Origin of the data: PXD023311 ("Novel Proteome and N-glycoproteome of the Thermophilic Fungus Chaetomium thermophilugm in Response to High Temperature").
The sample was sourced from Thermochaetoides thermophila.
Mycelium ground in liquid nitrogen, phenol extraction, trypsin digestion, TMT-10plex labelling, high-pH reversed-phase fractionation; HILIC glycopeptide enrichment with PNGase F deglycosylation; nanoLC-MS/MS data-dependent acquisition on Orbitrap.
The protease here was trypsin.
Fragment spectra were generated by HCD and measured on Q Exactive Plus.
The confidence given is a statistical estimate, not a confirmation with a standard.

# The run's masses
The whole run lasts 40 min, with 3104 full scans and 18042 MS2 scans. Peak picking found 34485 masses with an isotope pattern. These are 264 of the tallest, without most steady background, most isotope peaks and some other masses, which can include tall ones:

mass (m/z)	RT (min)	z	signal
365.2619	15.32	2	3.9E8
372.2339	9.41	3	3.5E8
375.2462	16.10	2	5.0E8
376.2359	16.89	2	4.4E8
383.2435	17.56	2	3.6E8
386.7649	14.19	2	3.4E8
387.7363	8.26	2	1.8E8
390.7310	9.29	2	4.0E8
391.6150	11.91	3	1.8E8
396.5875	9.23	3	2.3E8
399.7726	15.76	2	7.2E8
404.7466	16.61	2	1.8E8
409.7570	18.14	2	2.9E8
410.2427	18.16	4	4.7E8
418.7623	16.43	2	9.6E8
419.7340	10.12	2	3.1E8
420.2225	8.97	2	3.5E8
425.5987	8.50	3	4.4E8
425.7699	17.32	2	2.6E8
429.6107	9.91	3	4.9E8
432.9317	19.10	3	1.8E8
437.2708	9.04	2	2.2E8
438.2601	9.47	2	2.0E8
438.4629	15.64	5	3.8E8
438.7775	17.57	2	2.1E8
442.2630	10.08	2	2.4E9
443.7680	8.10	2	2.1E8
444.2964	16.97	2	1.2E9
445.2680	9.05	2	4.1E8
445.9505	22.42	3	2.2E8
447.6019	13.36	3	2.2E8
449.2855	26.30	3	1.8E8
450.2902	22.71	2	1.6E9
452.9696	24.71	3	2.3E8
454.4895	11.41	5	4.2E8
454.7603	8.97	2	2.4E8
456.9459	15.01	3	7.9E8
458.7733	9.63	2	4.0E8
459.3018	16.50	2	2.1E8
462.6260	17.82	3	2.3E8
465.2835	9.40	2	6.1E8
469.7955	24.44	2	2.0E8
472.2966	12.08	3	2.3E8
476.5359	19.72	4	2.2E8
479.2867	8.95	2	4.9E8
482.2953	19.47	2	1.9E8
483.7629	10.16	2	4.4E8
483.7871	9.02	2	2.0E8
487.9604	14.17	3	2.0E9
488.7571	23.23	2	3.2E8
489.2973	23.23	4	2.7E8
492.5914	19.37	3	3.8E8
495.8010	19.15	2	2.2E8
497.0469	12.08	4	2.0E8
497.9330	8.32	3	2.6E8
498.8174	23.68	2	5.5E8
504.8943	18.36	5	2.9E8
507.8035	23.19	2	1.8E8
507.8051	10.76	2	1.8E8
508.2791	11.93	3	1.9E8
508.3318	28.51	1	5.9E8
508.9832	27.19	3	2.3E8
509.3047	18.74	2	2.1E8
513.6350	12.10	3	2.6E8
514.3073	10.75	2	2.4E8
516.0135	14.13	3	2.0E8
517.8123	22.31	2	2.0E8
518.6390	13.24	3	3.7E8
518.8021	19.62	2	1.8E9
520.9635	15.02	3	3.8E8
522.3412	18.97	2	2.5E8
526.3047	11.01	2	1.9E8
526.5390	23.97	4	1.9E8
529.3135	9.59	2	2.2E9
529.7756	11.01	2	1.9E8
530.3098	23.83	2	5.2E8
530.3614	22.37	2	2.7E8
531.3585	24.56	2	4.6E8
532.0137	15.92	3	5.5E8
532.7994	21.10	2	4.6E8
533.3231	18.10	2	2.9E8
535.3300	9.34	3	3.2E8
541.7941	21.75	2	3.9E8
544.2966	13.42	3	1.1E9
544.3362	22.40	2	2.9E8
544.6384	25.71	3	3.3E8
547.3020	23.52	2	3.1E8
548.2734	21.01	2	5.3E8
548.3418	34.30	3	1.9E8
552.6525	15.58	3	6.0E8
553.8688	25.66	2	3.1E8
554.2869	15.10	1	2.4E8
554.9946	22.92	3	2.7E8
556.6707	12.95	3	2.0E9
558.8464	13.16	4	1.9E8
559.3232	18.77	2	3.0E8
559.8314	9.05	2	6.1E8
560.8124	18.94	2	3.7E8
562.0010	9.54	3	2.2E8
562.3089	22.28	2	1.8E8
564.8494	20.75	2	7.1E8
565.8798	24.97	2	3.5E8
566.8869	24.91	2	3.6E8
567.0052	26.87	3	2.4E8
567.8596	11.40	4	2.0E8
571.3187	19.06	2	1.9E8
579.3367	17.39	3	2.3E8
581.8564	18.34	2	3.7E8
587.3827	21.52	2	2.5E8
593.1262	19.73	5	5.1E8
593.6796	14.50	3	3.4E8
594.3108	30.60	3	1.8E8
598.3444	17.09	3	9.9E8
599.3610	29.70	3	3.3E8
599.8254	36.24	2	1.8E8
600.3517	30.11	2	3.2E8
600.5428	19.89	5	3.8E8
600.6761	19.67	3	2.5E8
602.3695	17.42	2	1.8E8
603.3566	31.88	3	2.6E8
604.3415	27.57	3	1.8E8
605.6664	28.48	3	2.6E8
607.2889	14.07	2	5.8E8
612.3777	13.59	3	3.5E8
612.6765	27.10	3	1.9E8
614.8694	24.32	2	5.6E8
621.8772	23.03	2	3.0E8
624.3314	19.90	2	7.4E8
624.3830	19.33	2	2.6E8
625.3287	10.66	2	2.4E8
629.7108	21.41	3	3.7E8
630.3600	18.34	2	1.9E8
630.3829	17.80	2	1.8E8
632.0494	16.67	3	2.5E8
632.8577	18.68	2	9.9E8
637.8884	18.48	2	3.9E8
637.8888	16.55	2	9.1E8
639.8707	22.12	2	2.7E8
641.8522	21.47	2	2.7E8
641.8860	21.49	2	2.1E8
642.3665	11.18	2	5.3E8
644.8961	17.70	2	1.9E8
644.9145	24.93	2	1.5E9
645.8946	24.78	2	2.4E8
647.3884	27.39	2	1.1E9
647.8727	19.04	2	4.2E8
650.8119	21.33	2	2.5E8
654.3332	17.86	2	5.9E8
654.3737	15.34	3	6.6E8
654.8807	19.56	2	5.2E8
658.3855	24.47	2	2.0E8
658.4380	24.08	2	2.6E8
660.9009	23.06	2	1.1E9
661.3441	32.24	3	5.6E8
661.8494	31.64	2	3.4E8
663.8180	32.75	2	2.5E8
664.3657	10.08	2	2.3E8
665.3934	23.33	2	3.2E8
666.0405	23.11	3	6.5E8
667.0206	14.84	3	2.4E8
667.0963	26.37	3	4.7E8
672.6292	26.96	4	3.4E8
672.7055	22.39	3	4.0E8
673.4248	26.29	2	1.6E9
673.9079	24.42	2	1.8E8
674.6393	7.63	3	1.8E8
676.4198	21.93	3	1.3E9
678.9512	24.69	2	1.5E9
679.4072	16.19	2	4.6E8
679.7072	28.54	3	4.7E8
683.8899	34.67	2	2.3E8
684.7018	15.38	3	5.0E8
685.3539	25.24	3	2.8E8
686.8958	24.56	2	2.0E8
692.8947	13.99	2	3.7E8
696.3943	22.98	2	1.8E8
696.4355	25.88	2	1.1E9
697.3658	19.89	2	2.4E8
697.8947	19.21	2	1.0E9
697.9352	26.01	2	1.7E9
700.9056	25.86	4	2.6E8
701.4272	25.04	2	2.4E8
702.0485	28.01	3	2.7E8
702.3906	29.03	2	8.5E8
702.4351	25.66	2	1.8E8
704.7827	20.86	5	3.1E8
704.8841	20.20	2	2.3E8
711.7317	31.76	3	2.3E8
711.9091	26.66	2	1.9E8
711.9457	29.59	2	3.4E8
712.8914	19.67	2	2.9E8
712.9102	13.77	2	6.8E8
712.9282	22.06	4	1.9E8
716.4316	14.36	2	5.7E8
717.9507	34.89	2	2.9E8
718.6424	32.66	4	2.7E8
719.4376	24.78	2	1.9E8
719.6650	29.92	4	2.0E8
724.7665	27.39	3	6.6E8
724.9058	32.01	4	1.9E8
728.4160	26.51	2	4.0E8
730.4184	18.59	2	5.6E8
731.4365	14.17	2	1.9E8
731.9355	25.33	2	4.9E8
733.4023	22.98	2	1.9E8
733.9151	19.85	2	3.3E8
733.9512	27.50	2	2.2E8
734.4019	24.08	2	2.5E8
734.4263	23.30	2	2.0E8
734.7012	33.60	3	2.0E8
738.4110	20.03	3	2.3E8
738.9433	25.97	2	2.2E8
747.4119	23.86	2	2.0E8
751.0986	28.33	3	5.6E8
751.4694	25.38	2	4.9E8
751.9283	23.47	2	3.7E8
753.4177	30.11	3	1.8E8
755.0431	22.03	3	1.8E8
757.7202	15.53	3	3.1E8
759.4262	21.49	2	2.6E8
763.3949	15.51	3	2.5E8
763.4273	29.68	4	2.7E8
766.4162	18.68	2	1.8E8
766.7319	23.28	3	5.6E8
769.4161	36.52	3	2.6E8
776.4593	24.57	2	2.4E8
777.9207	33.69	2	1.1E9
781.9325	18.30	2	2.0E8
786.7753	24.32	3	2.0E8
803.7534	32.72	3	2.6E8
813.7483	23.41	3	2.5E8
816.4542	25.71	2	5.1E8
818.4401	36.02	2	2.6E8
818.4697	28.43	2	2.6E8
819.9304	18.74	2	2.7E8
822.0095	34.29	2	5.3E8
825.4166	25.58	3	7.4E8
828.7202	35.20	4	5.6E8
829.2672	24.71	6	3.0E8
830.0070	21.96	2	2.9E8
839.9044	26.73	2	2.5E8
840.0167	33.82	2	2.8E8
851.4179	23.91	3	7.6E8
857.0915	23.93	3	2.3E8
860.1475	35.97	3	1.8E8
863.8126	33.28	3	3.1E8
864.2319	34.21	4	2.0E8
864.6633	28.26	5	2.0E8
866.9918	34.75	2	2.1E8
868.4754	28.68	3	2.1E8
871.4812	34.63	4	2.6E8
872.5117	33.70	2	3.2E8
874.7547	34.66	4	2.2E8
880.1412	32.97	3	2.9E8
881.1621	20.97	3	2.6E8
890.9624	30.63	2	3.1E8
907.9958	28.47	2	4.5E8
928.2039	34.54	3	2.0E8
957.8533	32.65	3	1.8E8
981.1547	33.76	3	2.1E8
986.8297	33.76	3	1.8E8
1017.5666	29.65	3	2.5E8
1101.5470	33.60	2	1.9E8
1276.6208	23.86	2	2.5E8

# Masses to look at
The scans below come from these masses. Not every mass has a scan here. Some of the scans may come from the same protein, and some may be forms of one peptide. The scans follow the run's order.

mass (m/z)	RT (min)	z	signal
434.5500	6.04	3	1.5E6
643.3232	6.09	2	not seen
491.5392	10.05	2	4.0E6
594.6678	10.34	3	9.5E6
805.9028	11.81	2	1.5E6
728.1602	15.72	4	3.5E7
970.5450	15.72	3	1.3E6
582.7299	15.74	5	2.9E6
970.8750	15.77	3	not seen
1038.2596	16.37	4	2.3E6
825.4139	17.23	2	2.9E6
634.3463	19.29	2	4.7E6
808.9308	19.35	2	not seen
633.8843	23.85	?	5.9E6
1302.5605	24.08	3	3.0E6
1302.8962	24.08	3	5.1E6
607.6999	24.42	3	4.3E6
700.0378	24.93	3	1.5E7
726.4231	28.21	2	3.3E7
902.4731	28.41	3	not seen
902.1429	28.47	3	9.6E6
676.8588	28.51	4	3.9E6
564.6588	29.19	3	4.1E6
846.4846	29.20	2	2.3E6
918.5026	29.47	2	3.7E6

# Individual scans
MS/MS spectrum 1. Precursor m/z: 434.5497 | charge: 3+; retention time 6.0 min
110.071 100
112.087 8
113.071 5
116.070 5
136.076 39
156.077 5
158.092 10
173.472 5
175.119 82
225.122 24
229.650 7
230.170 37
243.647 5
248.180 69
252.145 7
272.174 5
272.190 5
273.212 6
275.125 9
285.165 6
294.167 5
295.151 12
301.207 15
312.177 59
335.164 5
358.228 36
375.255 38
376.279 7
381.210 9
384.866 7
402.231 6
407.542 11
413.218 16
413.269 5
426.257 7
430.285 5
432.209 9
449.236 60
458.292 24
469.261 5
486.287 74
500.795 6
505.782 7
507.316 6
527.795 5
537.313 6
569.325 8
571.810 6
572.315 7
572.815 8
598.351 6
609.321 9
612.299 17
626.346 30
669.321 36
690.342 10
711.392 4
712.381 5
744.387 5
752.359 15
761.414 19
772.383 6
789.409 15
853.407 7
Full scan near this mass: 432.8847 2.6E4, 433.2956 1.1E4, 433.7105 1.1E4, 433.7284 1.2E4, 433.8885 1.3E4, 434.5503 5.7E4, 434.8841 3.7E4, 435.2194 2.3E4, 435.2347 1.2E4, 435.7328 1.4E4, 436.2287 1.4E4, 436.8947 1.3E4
Labelled peaks:
y1 +R: 175.119
y2 +H: 312.177
y3 +H: 449.236
y3^2+: 225.122
y4 +Y: 612.299
y5 +G: 669.321
y5^2+: 335.164
b1 +[+229.1629]-A: 301.207
b2 +G: 358.228
b3 +Q: 486.287
b5 +M[+15.9949]G: 690.342
b6 +Y: 853.407
y1-NH3: 158.092
y2-H2O: 294.167
y2-NH3: 295.151
y3-NH3: 432.209
y6-CH4SO: 752.359
b3-NH3: 469.261
b4-CH4SO: 569.325
b5-CH4SO: 626.346
b6-CH4SO: 789.409
a1: 273.212
a3: 458.292
precursor-CH4SO^3+: 413.218
int HH: 275.125
imm(H): 110.071
imm(R-NH3): 112.087
imm(Y): 136.076
cleaved tag: 230.170
Likeliest peptide: [+229.1629]-AGQM[+15.9949]GYHHR
P(correct): 99%
Protein: Large ribosomal subunit protein uL3 (CTHT_0004490, G0RXW1, Chaetomium thermophilum)

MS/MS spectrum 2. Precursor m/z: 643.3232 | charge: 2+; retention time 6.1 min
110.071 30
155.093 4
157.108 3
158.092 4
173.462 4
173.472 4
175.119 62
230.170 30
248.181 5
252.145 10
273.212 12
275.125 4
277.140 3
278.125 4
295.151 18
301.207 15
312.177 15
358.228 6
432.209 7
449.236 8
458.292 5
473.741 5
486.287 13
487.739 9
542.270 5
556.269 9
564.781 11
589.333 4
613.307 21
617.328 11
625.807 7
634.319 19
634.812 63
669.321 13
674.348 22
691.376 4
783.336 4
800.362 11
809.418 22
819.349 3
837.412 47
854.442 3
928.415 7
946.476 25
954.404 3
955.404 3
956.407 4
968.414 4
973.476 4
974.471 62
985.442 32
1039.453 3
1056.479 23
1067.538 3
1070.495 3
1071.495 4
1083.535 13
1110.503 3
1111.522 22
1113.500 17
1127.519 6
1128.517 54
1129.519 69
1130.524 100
Compared with scan 1, the neutral mass is about 16.00 Da lighter. Recurring here: that scan's b1, b2, b3, y1, y2, y3 and y5. Shifted by that mass: that scan's b5 to 674.348, b6 to 837.412.
Labelled peaks:
y1 +R: 175.119
y2 +H: 312.177
y3 +H: 449.236
y5 +GY: 669.321
y6 +M: 800.362
y7 +Q: 928.415
y8 +G: 985.442
b1 +[+229.1629]-A: 301.207
b2 +G: 358.228
b3 +Q: 486.287
b4 +M: 617.328
b5 +G: 674.348
b6 +Y: 837.412
b7 +H: 974.471
b7^2+: 487.739
b8 +H: 1111.522
b8^2+: 556.269
y1-H2O: 157.108
y1-NH3: 158.092
y2-NH3: 295.151
y3-NH3: 432.209
y6-NH3: 783.336
y8-NH3: 968.414
a1: 273.212
a3: 458.292
a4: 589.333
a6: 809.418
a7: 946.476
a8: 1083.535
precursor-H2O^2+: 634.319
precursor-NH3^2+: 634.812
int HH: 275.125
imm(H): 110.071
cleaved tag: 230.170
Likeliest peptide: [+229.1629]-AGQMGYHHR
P(correct): 99%
Protein: Large ribosomal subunit protein uL3 (CTHT_0004490, G0RXW1, Chaetomium thermophilum)

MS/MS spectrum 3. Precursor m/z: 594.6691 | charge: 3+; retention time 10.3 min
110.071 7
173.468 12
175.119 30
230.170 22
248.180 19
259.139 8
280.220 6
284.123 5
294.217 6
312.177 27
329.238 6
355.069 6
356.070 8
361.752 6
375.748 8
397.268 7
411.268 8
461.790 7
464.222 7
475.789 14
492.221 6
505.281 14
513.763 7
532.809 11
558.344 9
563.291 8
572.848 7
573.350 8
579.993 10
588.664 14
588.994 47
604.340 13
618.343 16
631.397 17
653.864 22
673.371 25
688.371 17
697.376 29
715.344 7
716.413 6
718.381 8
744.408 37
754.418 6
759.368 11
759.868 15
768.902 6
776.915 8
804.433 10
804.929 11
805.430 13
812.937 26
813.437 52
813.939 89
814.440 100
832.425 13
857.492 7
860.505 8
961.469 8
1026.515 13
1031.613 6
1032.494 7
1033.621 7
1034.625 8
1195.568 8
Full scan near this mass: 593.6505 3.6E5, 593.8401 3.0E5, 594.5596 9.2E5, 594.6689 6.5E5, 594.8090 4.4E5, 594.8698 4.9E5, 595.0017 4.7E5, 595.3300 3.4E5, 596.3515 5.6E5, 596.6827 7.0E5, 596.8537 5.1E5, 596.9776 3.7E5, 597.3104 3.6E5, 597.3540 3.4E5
Labelled peaks:
y1 +R: 175.119
y6: 604.340
y7 +N: 718.381
y8 +N: 832.425
y9 +E: 961.469
y11 +YA: 1195.568
b1^2+ +[+229.1629]-K[+229.1629]: 294.217
b2^2+ +Y: 375.748
b3^2+ +A: 411.268
b4^2+ +E: 475.789
b5^2+ +N: 532.809
b7^2+ +NG: 618.343
b8^2+ +A: 653.864
b9^2+ +S: 697.376
y2-NH3: 259.139
b9-H2O^2+: 688.371
precursor-H2O^3+: 588.664
precursor-NH3^3+: 588.994
cleaved tag: 230.170
Likeliest peptide: [+229.1629]-K[+229.1629]YAENNGASITR
P(correct): 99%
Protein: Large ribosomal subunit protein uL3 (CTHT_0004490, G0RXW1, Chaetomium thermophilum)

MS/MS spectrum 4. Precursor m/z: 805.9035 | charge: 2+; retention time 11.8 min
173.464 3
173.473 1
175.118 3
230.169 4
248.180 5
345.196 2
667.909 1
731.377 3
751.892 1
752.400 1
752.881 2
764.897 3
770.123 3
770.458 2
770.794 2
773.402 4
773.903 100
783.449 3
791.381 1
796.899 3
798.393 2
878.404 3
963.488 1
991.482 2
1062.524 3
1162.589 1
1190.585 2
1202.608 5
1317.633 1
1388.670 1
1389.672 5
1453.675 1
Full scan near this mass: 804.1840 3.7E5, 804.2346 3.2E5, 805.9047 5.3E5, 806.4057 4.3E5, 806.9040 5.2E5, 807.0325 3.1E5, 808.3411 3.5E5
Labelled peaks:
y1 +R: 175.118
b1 +[+229.1629]-D: 345.196
b8: 878.404
b9 +I: 991.482
b10 +A: 1062.524
b11 +Q: 1190.585
y13-CH4SO: 1202.608
a9: 963.488
a11: 1162.589
precursor-CH4SO^2+: 773.903
precursor-H2O^2+: 796.899
cleaved tag: 230.169
Likeliest peptide: [+229.1629]-DGGGSSTSIAQM[+15.9949]VR
P(correct): 90%
Protein: Carboxylic ester hydrolase (CTHT_0055310, G0SBZ2, Chaetomium thermophilum)

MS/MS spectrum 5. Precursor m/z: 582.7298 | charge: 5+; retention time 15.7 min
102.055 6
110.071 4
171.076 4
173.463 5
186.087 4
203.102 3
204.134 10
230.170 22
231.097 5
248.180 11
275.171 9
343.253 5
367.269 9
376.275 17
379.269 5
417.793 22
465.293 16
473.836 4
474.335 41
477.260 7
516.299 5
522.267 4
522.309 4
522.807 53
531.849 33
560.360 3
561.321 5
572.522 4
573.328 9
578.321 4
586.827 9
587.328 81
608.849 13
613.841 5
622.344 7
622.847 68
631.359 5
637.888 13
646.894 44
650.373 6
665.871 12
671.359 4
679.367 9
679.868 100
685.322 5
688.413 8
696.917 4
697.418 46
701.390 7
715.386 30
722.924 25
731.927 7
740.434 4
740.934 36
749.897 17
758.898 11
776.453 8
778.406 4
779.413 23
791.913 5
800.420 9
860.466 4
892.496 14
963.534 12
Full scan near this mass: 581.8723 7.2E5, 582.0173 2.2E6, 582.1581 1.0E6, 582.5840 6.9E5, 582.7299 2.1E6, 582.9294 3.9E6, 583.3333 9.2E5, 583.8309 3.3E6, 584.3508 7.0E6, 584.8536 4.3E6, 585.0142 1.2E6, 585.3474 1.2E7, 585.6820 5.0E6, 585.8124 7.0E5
Labelled peaks:
y1 +K[+229.1629]: 376.275
y2^2+ +K[+229.1629]: 367.269
y3^2+ +T: 417.793
y4^2+ +L: 474.335
y5^2+ +D: 531.849
y7^2+ +ET: 646.894
y8^2+ +T: 697.418
y9^2+ +S: 740.934
y10^2+ +A: 776.453
b1 +[+229.1629]-I: 343.253
b3^2+ +GK[+229.1629]: 379.269
b5^2+ +GD: 465.293
b6^2+ +D: 522.807
b7^2+ +E: 587.328
b8^2+ +A: 622.847
b9^2+ +N: 679.868
b10^2+ +A: 715.386
b11^2+ +S: 758.898
y7-H2O^2+: 637.888
y8-H2O^2+: 688.413
y9-H2O^2+: 731.927
b7-H2O^2+: 578.321
b8-H2O^2+: 613.841
b9-NH3^2+: 671.359
b11-H2O^2+: 749.897
b12-H2O^2+: 800.420
int AN: 186.087
int TE-CO: 203.102
int TE: 231.097
imm(E): 102.055
cleaved tag: 230.170
Likeliest peptide: [+229.1629]-IGK[+229.1629]GDDEANASTETDLTK[+229.1629]K[+229.1629]
P(correct): 99%
Protein: Large ribosomal subunit protein uL3 (CTHT_0004490, G0RXW1, Chaetomium thermophilum)

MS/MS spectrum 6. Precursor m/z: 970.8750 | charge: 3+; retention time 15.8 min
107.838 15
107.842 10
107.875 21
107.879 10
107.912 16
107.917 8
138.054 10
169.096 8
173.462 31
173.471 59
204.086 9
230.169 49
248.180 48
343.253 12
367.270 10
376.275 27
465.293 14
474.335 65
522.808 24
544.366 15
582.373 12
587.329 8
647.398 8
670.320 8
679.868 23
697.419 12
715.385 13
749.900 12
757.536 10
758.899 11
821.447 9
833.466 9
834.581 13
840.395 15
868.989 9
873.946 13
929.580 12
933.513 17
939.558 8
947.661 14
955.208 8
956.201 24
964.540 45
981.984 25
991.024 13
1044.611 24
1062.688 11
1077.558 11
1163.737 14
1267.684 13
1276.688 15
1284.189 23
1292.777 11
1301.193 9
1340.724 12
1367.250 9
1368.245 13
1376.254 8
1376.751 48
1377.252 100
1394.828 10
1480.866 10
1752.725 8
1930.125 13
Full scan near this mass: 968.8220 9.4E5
Labelled peaks:
y1 +K[+229.1629]: 376.275
y2^2+ +K[+229.1629]: 367.270
y3 +T: 834.581
y4 +L: 947.661
y4^2+: 474.335
y5 +D: 1062.688
y6 +T: 1163.737
y6^2+: 582.373
y7 +E: 1292.777
y8^2+ +T: 697.419
y9 +S: 1480.866
y11^2+ +NA: 833.466
y12^2+ +A: 868.989
y13^2+ +E: 933.513
y14^2+ +D: 991.024
y18^2+: 1284.189
b1 +[+229.1629]-I: 343.253
b3 +GK[+229.1629]: 757.536
b5 +GD: 929.580
b5^2+: 465.293
b6 +D: 1044.611
b6^2+: 522.808
b7^2+ +E: 587.329
b9^2+ +AN: 679.868
b10^2+ +A: 715.385
b11^2+ +S: 758.899
b13^2+ +TE: 873.946
b15^2+ +TD: 981.984
b18^2+ +LTK[+229.1629]: 1267.684
b9-H2O: 1340.724
b11-H2O^2+: 749.900
precursor-H2O^3+: 964.540
cleaved tag: 230.169
Likeliest peptide: [+229.1629]-IGK[+229.1629]GDDEANASTETDLTK[+229.1629]K[+229.1629] with an M+1 precursor
P(correct): 99%
Protein: Large ribosomal subunit protein uL3 (CTHT_0004490, G0RXW1, Chaetomium thermophilum)

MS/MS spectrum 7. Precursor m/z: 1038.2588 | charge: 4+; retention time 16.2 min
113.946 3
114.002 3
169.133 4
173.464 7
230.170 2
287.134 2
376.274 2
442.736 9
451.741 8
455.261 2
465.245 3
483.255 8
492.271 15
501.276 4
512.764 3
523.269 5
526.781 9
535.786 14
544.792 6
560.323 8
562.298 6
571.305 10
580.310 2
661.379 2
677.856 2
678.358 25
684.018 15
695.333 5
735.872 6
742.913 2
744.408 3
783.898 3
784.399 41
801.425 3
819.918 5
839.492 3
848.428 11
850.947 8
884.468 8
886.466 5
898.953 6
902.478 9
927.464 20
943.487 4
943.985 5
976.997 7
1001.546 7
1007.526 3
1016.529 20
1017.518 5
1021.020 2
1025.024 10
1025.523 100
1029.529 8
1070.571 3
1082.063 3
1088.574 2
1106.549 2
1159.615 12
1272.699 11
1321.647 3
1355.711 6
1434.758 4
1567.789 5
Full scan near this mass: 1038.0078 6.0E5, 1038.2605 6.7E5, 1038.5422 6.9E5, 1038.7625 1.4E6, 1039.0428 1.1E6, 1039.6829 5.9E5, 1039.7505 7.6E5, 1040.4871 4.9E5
Labelled peaks: no ion series assigned
Likeliest peptide: unassigned

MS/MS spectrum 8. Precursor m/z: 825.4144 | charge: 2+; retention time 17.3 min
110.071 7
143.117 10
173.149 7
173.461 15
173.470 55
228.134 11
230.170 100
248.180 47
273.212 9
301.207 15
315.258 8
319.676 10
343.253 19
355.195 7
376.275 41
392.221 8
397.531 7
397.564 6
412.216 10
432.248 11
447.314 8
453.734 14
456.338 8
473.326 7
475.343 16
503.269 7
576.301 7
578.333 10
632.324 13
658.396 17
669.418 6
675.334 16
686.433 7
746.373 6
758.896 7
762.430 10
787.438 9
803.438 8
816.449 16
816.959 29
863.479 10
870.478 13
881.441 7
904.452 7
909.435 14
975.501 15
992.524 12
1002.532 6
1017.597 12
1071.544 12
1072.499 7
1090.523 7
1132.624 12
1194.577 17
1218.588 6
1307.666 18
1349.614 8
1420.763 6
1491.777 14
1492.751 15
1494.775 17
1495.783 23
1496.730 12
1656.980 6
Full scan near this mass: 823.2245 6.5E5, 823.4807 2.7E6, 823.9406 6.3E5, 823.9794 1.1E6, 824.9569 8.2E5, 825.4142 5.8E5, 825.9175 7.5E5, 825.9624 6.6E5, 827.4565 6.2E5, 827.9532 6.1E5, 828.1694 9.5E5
Labelled peaks:
y3 +SK[+229.1629]D: 578.333
y5 +YY: 904.452
y6 +A: 975.501
y7 +D: 1090.523
y8 +Q: 1218.588
y9 +M: 1349.614
b1 +[+229.1629]-A: 301.207
b2 +M: 432.248
b4 +QD: 675.334
b5 +A: 746.373
b6 +Y: 909.435
b7 +Y: 1072.499
b9^2+ +SK[+229.1629]: 758.896
a1: 273.212
a6: 881.441
cleaved tag: 230.170
Likeliest peptide: [+229.1629]-AMQDAYYSK[+229.1629]D
P(correct): 99%
Protein: 5'-deoxynucleotidase (CTHT_0036300, G0S7B9, Chaetomium thermophilum)

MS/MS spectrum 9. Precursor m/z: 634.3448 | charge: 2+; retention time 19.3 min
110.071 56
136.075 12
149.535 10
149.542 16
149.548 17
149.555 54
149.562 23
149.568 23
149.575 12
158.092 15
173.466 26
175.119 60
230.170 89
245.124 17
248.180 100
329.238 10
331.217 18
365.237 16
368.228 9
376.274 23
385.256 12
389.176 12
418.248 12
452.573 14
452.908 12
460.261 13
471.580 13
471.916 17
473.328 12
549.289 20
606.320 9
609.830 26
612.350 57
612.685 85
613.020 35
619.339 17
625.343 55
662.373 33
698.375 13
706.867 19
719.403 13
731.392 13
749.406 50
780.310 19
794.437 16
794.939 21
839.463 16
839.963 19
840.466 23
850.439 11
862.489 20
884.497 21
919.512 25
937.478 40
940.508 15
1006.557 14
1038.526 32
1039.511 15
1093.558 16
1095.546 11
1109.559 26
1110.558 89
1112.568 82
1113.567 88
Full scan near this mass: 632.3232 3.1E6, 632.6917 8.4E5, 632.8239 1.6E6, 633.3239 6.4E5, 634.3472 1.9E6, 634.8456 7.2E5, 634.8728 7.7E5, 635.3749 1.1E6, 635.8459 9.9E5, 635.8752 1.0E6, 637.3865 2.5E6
Labelled peaks:
y1 +R: 175.119
y6: 606.320
y7 +L: 719.403
y8 +M: 850.439
y9 +S: 937.478
b1 +[+229.1629]-T: 331.217
b2 +S: 418.248
b3 +M: 549.289
b4 +L: 662.373
b5 +S: 749.406
b6 +L: 862.489
b7 +G: 919.512
y1-NH3: 158.092
y2-NH3: 245.124
y4-NH3: 389.176
b5-H2O: 731.392
precursor-H2O^2+: 625.343
cleaved tag: 230.170
Likeliest peptide: [+229.1629]-TSMLSLGSSR
P(correct): 99%
Protein: glucan endo-1,3-beta-D-glucosidase (CTHT_0003990, G0RZS2, Chaetomium thermophilum)

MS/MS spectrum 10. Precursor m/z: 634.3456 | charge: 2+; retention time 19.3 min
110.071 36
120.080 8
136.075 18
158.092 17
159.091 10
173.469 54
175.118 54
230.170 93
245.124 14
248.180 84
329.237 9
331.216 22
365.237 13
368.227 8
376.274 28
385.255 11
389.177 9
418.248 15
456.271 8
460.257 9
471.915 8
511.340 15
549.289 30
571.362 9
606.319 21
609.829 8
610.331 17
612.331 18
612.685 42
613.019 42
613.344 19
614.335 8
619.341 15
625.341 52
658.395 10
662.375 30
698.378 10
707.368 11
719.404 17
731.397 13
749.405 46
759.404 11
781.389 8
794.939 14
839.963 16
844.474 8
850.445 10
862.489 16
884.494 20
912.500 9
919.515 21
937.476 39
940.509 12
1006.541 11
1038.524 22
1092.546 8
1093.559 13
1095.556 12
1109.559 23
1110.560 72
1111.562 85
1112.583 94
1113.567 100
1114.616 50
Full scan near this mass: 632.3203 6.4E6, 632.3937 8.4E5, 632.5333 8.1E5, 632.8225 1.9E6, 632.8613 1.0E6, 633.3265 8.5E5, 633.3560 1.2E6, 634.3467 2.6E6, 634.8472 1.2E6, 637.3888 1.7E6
Same precursor as scan 9 and at about the same time. The peaks in common include that scan's b5, b6, b7, y1, y6, y7, y8 and y9.
Labelled peaks:
y1 +R: 175.118
y6: 606.319
y7 +L: 719.404
y8 +M: 850.445
y9 +S: 937.476
b1 +[+229.1629]-T: 331.216
b2 +S: 418.248
b3 +M: 549.289
b4 +L: 662.375
b5 +S: 749.405
b6 +L: 862.489
b7 +G: 919.515
b8 +S: 1006.541
y1-NH3: 158.092
y2-NH3: 245.124
y4-NH3: 389.177
b5-H2O: 731.397
b6-H2O: 844.474
precursor-H2O^2+: 625.341
cleaved tag: 230.170
Likeliest peptide: [+229.1629]-TSMLSLGSSR
P(correct): 99%
Protein: glucan endo-1,3-beta-D-glucosidase (CTHT_0003990, G0RZS2, Chaetomium thermophilum)

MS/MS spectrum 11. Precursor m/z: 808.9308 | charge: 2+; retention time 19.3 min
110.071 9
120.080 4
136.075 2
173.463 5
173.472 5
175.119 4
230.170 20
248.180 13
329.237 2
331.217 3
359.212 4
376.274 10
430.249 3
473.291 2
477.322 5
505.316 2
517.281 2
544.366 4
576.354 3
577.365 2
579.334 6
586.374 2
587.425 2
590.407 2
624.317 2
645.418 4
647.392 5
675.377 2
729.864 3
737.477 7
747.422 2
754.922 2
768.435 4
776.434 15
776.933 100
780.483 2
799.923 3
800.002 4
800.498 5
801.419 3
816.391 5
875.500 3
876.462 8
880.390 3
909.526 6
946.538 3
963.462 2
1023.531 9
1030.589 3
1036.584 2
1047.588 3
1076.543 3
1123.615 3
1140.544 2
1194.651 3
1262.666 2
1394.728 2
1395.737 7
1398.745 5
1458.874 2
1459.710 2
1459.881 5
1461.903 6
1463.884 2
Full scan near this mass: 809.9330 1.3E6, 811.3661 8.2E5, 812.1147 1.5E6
Labelled peaks:
y1 +K[+229.1629]: 376.274
y2 +T: 477.322
y3 +I: 590.407
y4 +F: 737.477
b1 +[+229.1629]-E: 359.212
b2 +A: 430.249
b3 +S: 517.281
b6 +TM[+15.9949]D: 880.390
b8 +FI: 1140.544
y7-CH4SO: 1036.584
y8-CH4SO: 1123.615
y9-CH4SO: 1194.651
b6-CH4SO: 816.391
b7-CH4SO: 963.462
b8-CH4SO: 1076.543
a1: 331.217
precursor-CH4SO^2+: 776.933
precursor-H2O^2+: 799.923
imm(F): 120.080
cleaved tag: 230.170
Likeliest peptide: [+229.1629]-EASTM[+15.9949]DFITK[+229.1629]
P(correct): 90%
Protein: 5'-deoxynucleotidase (CTHT_0036300, G0S7B9, Chaetomium thermophilum)
Another precursor seems to contribute: [+229.1629]-VSYPAEFHSQTAVEAAEK[+229.1629]/3 at m/z 808.09, with y2 505.316, y3 576.354, b3 579.334, y4 647.392, b5 747.422, y5 776.434, y6 875.500, b6 876.462, y7 946.538, b7 1023.531, y8 1047.588

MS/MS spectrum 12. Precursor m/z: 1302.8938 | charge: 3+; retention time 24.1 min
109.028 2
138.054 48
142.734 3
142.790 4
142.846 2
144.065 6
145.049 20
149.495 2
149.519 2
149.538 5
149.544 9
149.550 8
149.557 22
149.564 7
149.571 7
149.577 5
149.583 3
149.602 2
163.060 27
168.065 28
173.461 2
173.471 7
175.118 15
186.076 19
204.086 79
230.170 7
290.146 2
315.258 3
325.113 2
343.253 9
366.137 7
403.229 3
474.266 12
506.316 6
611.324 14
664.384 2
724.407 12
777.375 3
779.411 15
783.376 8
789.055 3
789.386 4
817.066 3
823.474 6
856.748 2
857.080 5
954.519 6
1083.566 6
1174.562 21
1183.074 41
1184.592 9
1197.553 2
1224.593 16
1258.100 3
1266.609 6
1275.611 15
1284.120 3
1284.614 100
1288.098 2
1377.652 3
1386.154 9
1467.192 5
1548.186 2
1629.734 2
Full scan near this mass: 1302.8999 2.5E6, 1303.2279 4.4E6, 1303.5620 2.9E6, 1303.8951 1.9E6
Labelled peaks:
y1 +R: 175.118
y2 +D: 290.146
y3 +I: 403.229
y4 +A: 474.266
y5 +H: 611.324
y6 +I: 724.407
y7 +V: 823.474
y8 +M: 954.519
y9 +E: 1083.566
b1 +[+229.1629]-L: 343.253
b2 +Y: 506.316
b4 +GT: 664.384
b5 +D: 779.411
a1: 315.258
HexNAc fragment: 138.054
HexNAc fragment: 144.065
HexNAc-2H2O: 168.065
HexNAc-H2O: 186.076
HexNAc: 204.086
HexHexNAc: 366.137
Y0^3+: 789.055
Y1^3+: 856.748
Y0^2+: 1183.074
Y1^2+: 1284.614
Y2^2+: 1386.154
Y3^2+: 1467.192
cleaved tag: 230.170
Y0^3+ isotope: 789.386
Y1^3+ isotope: 857.080
Likeliest peptide: [+229.1629]-LYGTDC[+57.0215]N[+1540.5285]QTEMVIHAIDR with an M+1 precursor
P(correct): 90%
Protein: glucan endo-1,3-beta-D-glucosidase (CTHT_0003990, G0RZS2, Chaetomium thermophilum)

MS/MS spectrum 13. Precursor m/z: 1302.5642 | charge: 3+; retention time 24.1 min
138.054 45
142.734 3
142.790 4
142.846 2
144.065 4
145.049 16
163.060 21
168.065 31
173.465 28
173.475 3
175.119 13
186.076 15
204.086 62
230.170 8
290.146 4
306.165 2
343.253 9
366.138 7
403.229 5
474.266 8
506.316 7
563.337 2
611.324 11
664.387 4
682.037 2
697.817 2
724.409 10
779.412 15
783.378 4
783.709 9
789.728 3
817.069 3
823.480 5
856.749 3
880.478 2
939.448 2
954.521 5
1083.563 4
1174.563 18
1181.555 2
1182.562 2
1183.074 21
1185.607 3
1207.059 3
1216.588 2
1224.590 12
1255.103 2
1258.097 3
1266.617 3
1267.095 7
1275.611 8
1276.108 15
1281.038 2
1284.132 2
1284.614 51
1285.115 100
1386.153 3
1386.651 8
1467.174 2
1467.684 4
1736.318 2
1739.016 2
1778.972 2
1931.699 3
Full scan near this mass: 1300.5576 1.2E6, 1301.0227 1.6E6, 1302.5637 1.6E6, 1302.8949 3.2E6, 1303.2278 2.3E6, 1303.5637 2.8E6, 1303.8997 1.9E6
Labelled peaks:
y1 +R: 175.119
y2 +D: 290.146
y3 +I: 403.229
y4 +A: 474.266
y5 +H: 611.324
y5^2+: 306.165
y6 +I: 724.409
y7 +V: 823.480
y8 +M: 954.521
y9 +E: 1083.563
b1 +[+229.1629]-L: 343.253
b2 +Y: 506.316
b3 +G: 563.337
b4 +T: 664.387
b5 +D: 779.412
b6 +C[+57.0215]: 939.448
HexNAc fragment: 138.054
HexNAc fragment: 144.065
HexNAc-2H2O: 168.065
HexNAc-H2O: 186.076
HexNAc: 204.086
HexHexNAc: 366.138
Y1^3+: 856.749
Y0^2+: 1183.074
Y1^2+: 1284.614
Y2^2+: 1386.153
Y3^2+: 1467.174
cleaved tag: 230.170
Y1^2+ isotope: 1285.115
Y2^2+ isotope: 1386.651
Y3^2+ isotope: 1467.684
Likeliest peptide: [+229.1629]-LYGTDC[+57.0215]N[+1540.5285]QTEMVIHAIDR
P(correct): 90%
Protein: glucan endo-1,3-beta-D-glucosidase (CTHT_0003990, G0RZS2, Chaetomium thermophilum)

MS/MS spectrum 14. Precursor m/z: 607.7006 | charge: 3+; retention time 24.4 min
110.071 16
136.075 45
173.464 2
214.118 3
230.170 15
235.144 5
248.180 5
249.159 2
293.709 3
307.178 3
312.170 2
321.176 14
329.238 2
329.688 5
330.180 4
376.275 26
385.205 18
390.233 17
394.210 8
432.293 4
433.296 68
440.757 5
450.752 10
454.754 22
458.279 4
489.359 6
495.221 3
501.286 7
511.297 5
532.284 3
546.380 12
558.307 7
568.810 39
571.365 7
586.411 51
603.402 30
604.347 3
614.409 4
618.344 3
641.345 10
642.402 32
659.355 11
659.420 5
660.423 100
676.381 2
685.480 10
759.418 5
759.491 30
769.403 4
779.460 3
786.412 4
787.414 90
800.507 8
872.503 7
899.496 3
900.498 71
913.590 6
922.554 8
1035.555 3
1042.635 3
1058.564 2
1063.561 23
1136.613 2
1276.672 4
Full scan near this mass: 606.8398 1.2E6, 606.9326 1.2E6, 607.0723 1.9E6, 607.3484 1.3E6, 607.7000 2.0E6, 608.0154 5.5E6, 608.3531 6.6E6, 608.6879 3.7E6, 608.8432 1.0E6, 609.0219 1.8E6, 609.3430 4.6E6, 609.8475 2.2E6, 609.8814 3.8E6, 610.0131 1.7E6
Labelled peaks:
y1 +K[+229.1629]: 376.275
y3 +IP: 586.411
y3^2+: 293.709
y4 +V: 685.480
b4: 676.381
b6 +PV: 872.503
b7 +Y: 1035.555
b8 +T: 1136.613
imm(Y): 136.075
cleaved tag: 230.170
Likeliest peptide: [+229.1629]-LFDAPVYTVIPK[+229.1629]
P(correct): 95%
Protein: DNA topoisomerase (CTHT_0025350, G0S5Y3, Chaetomium thermophilum)

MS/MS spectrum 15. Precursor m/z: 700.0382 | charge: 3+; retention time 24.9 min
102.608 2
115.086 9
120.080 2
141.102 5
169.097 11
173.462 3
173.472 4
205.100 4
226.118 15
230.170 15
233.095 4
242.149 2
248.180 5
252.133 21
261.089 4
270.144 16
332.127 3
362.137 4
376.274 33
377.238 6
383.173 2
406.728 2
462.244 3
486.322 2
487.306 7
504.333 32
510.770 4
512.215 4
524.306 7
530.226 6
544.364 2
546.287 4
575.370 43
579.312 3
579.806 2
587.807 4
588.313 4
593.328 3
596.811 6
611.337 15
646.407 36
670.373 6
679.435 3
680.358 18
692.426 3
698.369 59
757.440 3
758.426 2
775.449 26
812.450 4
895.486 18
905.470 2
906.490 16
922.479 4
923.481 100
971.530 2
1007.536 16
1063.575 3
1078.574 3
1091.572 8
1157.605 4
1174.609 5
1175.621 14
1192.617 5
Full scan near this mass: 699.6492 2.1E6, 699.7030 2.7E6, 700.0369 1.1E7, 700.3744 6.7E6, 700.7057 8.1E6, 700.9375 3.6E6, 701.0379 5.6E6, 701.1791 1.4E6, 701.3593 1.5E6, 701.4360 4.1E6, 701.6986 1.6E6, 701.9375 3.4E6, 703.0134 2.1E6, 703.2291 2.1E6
Labelled peaks: no ion series assigned
Likeliest peptide: no peptide assigned

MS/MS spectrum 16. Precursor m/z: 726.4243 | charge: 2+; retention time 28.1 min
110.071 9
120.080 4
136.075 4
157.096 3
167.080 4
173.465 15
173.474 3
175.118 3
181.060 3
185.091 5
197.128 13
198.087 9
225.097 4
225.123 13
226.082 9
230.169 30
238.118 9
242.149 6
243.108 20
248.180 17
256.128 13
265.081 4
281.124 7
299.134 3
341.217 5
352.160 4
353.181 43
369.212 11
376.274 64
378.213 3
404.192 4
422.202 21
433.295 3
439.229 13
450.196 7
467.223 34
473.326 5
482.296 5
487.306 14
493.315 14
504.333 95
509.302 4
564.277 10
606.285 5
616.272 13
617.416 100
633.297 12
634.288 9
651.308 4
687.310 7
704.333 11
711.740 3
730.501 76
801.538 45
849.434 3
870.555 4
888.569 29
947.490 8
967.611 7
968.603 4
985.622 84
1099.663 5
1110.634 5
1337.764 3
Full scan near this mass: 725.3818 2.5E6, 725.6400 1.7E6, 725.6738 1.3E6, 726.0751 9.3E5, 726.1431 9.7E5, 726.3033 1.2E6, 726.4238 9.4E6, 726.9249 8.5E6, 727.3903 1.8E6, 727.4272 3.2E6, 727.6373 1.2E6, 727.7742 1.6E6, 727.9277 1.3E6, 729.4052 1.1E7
Labelled peaks: no ion series assigned
Likeliest peptide: unknown

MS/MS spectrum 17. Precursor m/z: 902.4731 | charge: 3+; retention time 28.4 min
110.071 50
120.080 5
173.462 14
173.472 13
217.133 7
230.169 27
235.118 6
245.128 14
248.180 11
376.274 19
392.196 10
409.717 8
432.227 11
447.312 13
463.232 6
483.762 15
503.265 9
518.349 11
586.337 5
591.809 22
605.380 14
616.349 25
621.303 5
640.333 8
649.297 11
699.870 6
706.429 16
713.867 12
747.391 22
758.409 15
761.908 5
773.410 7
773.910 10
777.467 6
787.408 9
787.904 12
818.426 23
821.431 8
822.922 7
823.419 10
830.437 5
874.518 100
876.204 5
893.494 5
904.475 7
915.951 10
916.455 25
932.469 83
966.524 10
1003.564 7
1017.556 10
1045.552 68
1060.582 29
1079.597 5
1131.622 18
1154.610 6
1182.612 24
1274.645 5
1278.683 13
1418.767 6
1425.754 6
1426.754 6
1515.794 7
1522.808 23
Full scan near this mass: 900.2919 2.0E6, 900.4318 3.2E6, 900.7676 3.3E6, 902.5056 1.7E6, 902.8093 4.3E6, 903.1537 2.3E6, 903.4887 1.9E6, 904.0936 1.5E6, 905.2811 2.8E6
Labelled peaks:
y1 +K[+229.1629]: 376.274
y2 +A: 447.312
y3 +A: 518.349
y4 +S: 605.380
y5 +T: 706.429
y6 +A: 777.467
y7 +P: 874.518
y8 +E: 1003.564
y9 +G: 1060.582
y10 +A: 1131.622
y11 +F: 1278.683
y12 +F: 1425.754
y13 +P: 1522.808
y13^2+: 761.908
y14^2+ +H: 830.437
b2 +[+229.1629]-SD: 432.227
b3 +A: 503.265
b4 +I: 616.349
b5 +M: 747.391
b6 +A: 818.426
b7 +N: 932.469
b8 +I: 1045.552
b9 +H: 1182.612
b9^2+: 591.809
b10^2+ +P: 640.333
b11^2+ +F: 713.867
b12^2+ +F: 787.408
b13^2+ +A: 822.922
b15^2+ +GE: 915.951
y14-H2O^2+: 821.431
a7: 904.475
a8: 1017.556
a9: 1154.610
int PF-CO: 217.133
int HP: 235.118
int PF: 245.128
int PFF: 392.196
int PFFA: 463.232
int PFFAGE: 649.297
imm(H): 110.071
imm(F): 120.080
cleaved tag: 230.169
b12^2+ isotope: 787.904
b13^2+ isotope: 823.419
b15^2+ isotope: 916.455
y12 isotope: 1426.754
Likeliest peptide: [+229.1629]-SDAIMANIHPFFAGEPATSAAK[+229.1629] with an M+1 precursor
P(correct): 99%
Protein: glucan endo-1,3-beta-D-glucosidase (CTHT_0003990, G0RZS2, Chaetomium thermophilum)

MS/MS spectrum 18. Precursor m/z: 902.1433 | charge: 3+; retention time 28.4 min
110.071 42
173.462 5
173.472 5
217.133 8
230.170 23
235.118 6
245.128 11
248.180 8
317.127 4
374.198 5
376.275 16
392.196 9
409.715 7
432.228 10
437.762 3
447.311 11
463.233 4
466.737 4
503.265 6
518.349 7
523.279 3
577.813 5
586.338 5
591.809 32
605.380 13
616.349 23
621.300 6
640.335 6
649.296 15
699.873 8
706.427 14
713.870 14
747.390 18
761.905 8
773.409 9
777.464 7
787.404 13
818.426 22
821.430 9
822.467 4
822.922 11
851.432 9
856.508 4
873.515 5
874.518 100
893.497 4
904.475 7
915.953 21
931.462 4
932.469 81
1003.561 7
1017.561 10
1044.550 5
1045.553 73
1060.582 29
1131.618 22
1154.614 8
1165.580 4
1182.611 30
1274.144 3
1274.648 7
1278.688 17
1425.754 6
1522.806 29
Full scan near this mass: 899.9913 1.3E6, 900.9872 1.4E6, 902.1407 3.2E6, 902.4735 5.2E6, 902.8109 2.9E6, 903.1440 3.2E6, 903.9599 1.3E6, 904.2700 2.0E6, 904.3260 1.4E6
Labelled peaks:
y1 +K[+229.1629]: 376.275
y2 +A: 447.311
y3 +A: 518.349
y4 +S: 605.380
y5 +T: 706.427
y6 +A: 777.464
y7 +P: 874.518
y7^2+: 437.762
y8 +E: 1003.561
y9 +G: 1060.582
y10 +A: 1131.618
y11 +F: 1278.688
y12 +F: 1425.754
y13 +P: 1522.806
y13^2+: 761.905
b2 +[+229.1629]-SD: 432.228
b3 +A: 503.265
b4 +I: 616.349
b5 +M: 747.390
b6 +A: 818.426
b7 +N: 932.469
b8 +I: 1045.553
b9 +H: 1182.611
b9^2+: 591.809
b10^2+ +P: 640.335
b11^2+ +F: 713.870
b12^2+ +F: 787.404
b13^2+ +A: 822.922
b14^2+ +G: 851.432
b15^2+ +E: 915.953
y7-H2O: 856.508
y14-H2O^2+: 821.430
b9-NH3: 1165.580
a7: 904.475
a8: 1017.561
a9: 1154.614
int PF-CO: 217.133
int HP: 235.118
int PF: 245.128
int MAN: 317.127
int PFF: 392.196
int PFFA: 463.233
int PFFAGE: 649.296
imm(H): 110.071
cleaved tag: 230.170
Likeliest peptide: [+229.1629]-SDAIMANIHPFFAGEPATSAAK[+229.1629]
P(correct): 99%
Protein: glucan endo-1,3-beta-D-glucosidase (CTHT_0003990, G0RZS2, Chaetomium thermophilum)

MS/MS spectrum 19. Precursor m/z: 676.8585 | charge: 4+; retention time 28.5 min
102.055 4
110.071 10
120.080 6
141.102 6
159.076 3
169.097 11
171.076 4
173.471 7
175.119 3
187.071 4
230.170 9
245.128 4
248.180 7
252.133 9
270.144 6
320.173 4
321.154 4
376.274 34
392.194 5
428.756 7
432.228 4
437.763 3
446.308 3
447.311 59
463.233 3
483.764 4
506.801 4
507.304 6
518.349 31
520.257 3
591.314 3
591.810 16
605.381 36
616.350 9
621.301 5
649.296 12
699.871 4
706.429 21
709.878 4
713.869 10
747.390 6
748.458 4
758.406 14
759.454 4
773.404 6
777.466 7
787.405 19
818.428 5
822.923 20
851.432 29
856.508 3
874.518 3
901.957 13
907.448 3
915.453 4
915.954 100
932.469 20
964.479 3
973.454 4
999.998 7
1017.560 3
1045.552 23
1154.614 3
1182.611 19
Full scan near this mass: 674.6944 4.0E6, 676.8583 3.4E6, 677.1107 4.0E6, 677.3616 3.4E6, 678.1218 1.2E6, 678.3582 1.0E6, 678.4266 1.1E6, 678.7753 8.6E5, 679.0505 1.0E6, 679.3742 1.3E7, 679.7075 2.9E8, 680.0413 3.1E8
Same neutral mass as scan 18, at another charge and at about the same time. Recurring here: that scan's y1, y2, y3, y4, y5, y6, y7 and y7^2+.
Labelled peaks:
y1 +K[+229.1629]: 376.274
y2 +A: 447.311
y3 +A: 518.349
y4 +S: 605.381
y5 +T: 706.429
y6 +A: 777.466
y7 +P: 874.518
y7^2+: 437.763
y20^3+: 758.406
b2 +[+229.1629]-SD: 432.228
b4 +AI: 616.350
b5 +M: 747.390
b6 +A: 818.428
b7 +N: 932.469
b8 +I: 1045.552
b9 +H: 1182.611
b9^2+: 591.810
b11^2+ +PF: 713.869
b12^2+ +F: 787.405
b13^2+ +A: 822.923
b14^2+ +G: 851.432
b15^2+ +E: 915.954
b16^2+ +P: 964.479
b17^2+ +A: 999.998
y6-H2O: 759.454
y7-H2O: 856.508
y7-H2O^2+: 428.756
b15-NH3^2+: 907.448
a8: 1017.560
a9: 1154.614
int PA-CO: 141.102
int SA: 159.076
int PA: 169.097
int DA: 187.071
int PF: 245.128
int PAT-H2O: 252.133
int PAT: 270.144
int PFF: 392.194
int PFFA: 463.233
int PFFAG: 520.257
int PFFAGE: 649.296
imm(E): 102.055
imm(H): 110.071
imm(F): 120.080
cleaved tag: 230.170
Likeliest peptide: [+229.1629]-SDAIMANIHPFFAGEPATSAAK[+229.1629]
P(correct): 99%
Protein: glucan endo-1,3-beta-D-glucosidase (CTHT_0003990, G0RZS2, Chaetomium thermophilum)

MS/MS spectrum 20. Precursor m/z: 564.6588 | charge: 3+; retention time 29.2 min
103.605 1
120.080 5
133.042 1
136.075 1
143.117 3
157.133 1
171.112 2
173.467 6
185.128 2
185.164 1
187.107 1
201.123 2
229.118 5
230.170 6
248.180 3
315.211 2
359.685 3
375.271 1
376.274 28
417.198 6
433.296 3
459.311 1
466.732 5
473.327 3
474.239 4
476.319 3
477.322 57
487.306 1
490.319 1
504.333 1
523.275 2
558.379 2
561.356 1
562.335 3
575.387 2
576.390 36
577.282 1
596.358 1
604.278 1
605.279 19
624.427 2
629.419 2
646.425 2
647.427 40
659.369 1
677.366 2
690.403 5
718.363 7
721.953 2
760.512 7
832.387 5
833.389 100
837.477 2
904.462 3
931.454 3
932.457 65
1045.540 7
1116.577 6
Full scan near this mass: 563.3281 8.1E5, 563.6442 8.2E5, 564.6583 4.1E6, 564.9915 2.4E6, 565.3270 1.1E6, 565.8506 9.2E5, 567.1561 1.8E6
Labelled peaks:
y1 +K[+229.1629]: 376.274
y2 +T: 477.322
y3 +V: 576.390
y4 +A: 647.427
y5 +I: 760.512
b2 +[+229.1629]-DE: 474.239
b3 +M: 605.279
b4 +I: 718.363
b5 +D: 833.389
b6 +V: 932.457
b7 +I: 1045.540
b8 +A: 1116.577
y2-H2O: 459.311
y3-H2O: 558.379
y4-H2O: 629.419
y4-H2O^2+: 315.211
a3: 577.282
a6: 904.462
int AV-CO: 143.117
int IA-CO: 157.133
int AV: 171.112
int IA: 185.128
int VT: 201.123
int ID: 229.118
cleaved tag: 230.170
Likeliest peptide: [+229.1629]-DEMIDVIAVTK[+229.1629]
P(correct): 99%
Protein: Large ribosomal subunit protein uL3 (CTHT_0004490, G0RXW1, Chaetomium thermophilum)

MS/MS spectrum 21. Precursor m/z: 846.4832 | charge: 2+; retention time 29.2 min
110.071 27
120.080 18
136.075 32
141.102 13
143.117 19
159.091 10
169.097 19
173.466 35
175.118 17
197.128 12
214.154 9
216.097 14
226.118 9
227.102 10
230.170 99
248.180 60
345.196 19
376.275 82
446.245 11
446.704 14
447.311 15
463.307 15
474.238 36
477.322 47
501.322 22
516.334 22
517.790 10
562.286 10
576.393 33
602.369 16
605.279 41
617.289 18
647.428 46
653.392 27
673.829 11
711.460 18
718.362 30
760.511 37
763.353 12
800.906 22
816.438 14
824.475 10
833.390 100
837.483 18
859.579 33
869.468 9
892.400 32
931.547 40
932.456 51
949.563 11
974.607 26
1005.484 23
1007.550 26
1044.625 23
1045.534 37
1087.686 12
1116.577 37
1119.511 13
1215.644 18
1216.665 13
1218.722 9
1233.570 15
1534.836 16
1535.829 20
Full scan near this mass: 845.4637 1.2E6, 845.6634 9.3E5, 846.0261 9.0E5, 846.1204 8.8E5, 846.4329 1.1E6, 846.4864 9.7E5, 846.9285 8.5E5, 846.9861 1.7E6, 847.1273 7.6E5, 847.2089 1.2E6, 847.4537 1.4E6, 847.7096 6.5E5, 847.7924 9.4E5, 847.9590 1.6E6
Same neutral mass as scan 20, at another charge and at about the same time. Shared peaks include that scan's b6, b7, b8, y1, y2, y3, y4 and y5.
Labelled peaks:
y1 +K[+229.1629]: 376.275
y2 +T: 477.322
y3 +V: 576.393
y4 +A: 647.428
y5 +I: 760.511
y6 +V: 859.579
y7 +D: 974.607
y8 +I: 1087.686
y9 +M: 1218.722
b1 +[+229.1629]-D: 345.196
b2 +E: 474.238
b3 +M: 605.279
b4 +I: 718.362
b5 +D: 833.390
b6 +V: 932.456
b7 +I: 1045.534
b8 +A: 1116.577
b9 +V: 1215.644
a2: 446.245
precursor-H2O^2+: 837.483
cleaved tag: 230.170
Likeliest peptide: [+229.1629]-DEMIDVIAVTK[+229.1629]
P(correct): 99%
Protein: Large ribosomal subunit protein uL3 (CTHT_0004490, G0RXW1, Chaetomium thermophilum)

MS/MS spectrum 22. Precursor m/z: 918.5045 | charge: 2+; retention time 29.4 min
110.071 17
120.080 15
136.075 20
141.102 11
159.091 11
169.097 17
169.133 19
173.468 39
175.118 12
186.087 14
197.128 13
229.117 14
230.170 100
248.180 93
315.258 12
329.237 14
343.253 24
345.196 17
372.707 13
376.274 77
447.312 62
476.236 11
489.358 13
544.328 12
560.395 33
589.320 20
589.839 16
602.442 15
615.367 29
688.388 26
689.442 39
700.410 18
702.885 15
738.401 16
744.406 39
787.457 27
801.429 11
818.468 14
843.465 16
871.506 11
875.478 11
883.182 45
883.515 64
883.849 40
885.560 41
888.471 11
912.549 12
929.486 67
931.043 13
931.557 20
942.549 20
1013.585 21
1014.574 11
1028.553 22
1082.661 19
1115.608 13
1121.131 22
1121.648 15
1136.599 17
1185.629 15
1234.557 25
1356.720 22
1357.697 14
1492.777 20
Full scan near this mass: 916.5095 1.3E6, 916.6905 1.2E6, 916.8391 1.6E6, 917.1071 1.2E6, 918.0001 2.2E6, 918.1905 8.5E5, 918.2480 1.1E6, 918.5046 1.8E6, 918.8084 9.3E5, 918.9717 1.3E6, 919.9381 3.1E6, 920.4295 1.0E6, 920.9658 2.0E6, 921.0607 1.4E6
Labelled peaks:
y1 +K[+229.1629]: 376.274
y2 +I: 489.358
y3 +I: 602.442
y8: 1136.599
b1 +[+229.1629]-I: 343.253
b4 +LED: 700.410
b6 +GM: 888.471
b9 +AC[+57.0215]D: 1234.557
a1: 315.258
cleaved tag: 230.170
Likeliest peptide: [+229.1629]-ILEDGMAC[+57.0215]DIIK[+229.1629]
P(correct): 90%
Protein: KRR1 small subunit processome component (CTHT_0039040, G0S3V7, Chaetomium thermophilum)

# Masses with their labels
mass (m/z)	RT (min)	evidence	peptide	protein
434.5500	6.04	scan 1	[+229.1629]-AGQM[+15.9949]GYHHR	Large ribosomal subunit protein uL3 (G0RXW1)
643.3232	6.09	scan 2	[+229.1629]-AGQMGYHHR	Large ribosomal subunit protein uL3 (G0RXW1)
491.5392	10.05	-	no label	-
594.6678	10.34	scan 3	[+229.1629]-K[+229.1629]YAENNGASITR	Large ribosomal subunit protein uL3 (G0RXW1)
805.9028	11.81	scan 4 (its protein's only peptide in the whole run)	[+229.1629]-DGGGSSTSIAQM[+15.9949]VR	Carboxylic ester hydrolase (G0SBZ2) (rests on one peptide)
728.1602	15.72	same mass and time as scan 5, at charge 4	[+229.1629]-IGK[+229.1629]GDDEANASTETDLTK[+229.1629]K[+229.1629]	Large ribosomal subunit protein uL3 (G0RXW1)
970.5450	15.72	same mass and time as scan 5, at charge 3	[+229.1629]-IGK[+229.1629]GDDEANASTETDLTK[+229.1629]K[+229.1629]	Large ribosomal subunit protein uL3 (G0RXW1)
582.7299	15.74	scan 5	[+229.1629]-IGK[+229.1629]GDDEANASTETDLTK[+229.1629]K[+229.1629]	Large ribosomal subunit protein uL3 (G0RXW1)
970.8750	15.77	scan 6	[+229.1629]-IGK[+229.1629]GDDEANASTETDLTK[+229.1629]K[+229.1629] with an M+1 precursor	Large ribosomal subunit protein uL3 (G0RXW1)
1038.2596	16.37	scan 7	no label	-
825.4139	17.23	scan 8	[+229.1629]-AMQDAYYSK[+229.1629]D	5'-deoxynucleotidase (G0S7B9)
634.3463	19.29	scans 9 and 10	[+229.1629]-TSMLSLGSSR	glucan endo-1,3-beta-D-glucosidase (G0RZS2)
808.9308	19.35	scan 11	[+229.1629]-EASTM[+15.9949]DFITK[+229.1629]	5'-deoxynucleotidase (G0S7B9)
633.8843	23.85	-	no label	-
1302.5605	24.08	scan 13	[+229.1629]-LYGTDC[+57.0215]N[+1540.5285]QTEMVIHAIDR	glucan endo-1,3-beta-D-glucosidase (G0RZS2)
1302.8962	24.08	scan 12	[+229.1629]-LYGTDC[+57.0215]N[+1540.5285]QTEMVIHAIDR with an M+1 precursor	glucan endo-1,3-beta-D-glucosidase (G0RZS2)
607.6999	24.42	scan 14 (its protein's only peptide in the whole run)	[+229.1629]-LFDAPVYTVIPK[+229.1629]	DNA topoisomerase (G0S5Y3) (rests on one peptide)
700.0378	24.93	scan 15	no label	-
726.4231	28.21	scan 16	no label	-
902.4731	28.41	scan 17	[+229.1629]-SDAIMANIHPFFAGEPATSAAK[+229.1629] with an M+1 precursor	glucan endo-1,3-beta-D-glucosidase (G0RZS2)
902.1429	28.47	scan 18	[+229.1629]-SDAIMANIHPFFAGEPATSAAK[+229.1629]	glucan endo-1,3-beta-D-glucosidase (G0RZS2)
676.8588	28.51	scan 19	[+229.1629]-SDAIMANIHPFFAGEPATSAAK[+229.1629]	glucan endo-1,3-beta-D-glucosidase (G0RZS2)
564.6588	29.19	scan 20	[+229.1629]-DEMIDVIAVTK[+229.1629]	Large ribosomal subunit protein uL3 (G0RXW1)
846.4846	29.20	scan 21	[+229.1629]-DEMIDVIAVTK[+229.1629]	Large ribosomal subunit protein uL3 (G0RXW1)
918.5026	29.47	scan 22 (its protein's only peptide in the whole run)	[+229.1629]-ILEDGMAC[+57.0215]DIIK[+229.1629]	KRR1 small subunit processome component (G0S3V7) (rests on one peptide)

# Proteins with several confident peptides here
- Scans 1, 2, 3, 5, 6, 20 and 21: 4 peptides of Large ribosomal subunit protein uL3 (CTHT_0004490, G0RXW1, Chaetomium thermophilum). These scans cover residues 136-147, 213-223, 268-276 and 286-304 of its 392 residues.
- Scans 8 and 11: 2 peptides of 5'-deoxynucleotidase (CTHT_0036300, G0S7B9, Chaetomium thermophilum). These scans cover residues 131-140 and 250-259 of its 259 residues.
- Scans 9, 10, 12, 13, 17, 18 and 19: 3 peptides of glucan endo-1,3-beta-D-glucosidase (CTHT_0003990, G0RZS2, Chaetomium thermophilum). These scans cover residues 254-263, 458-475 and 573-594 of its 716 residues.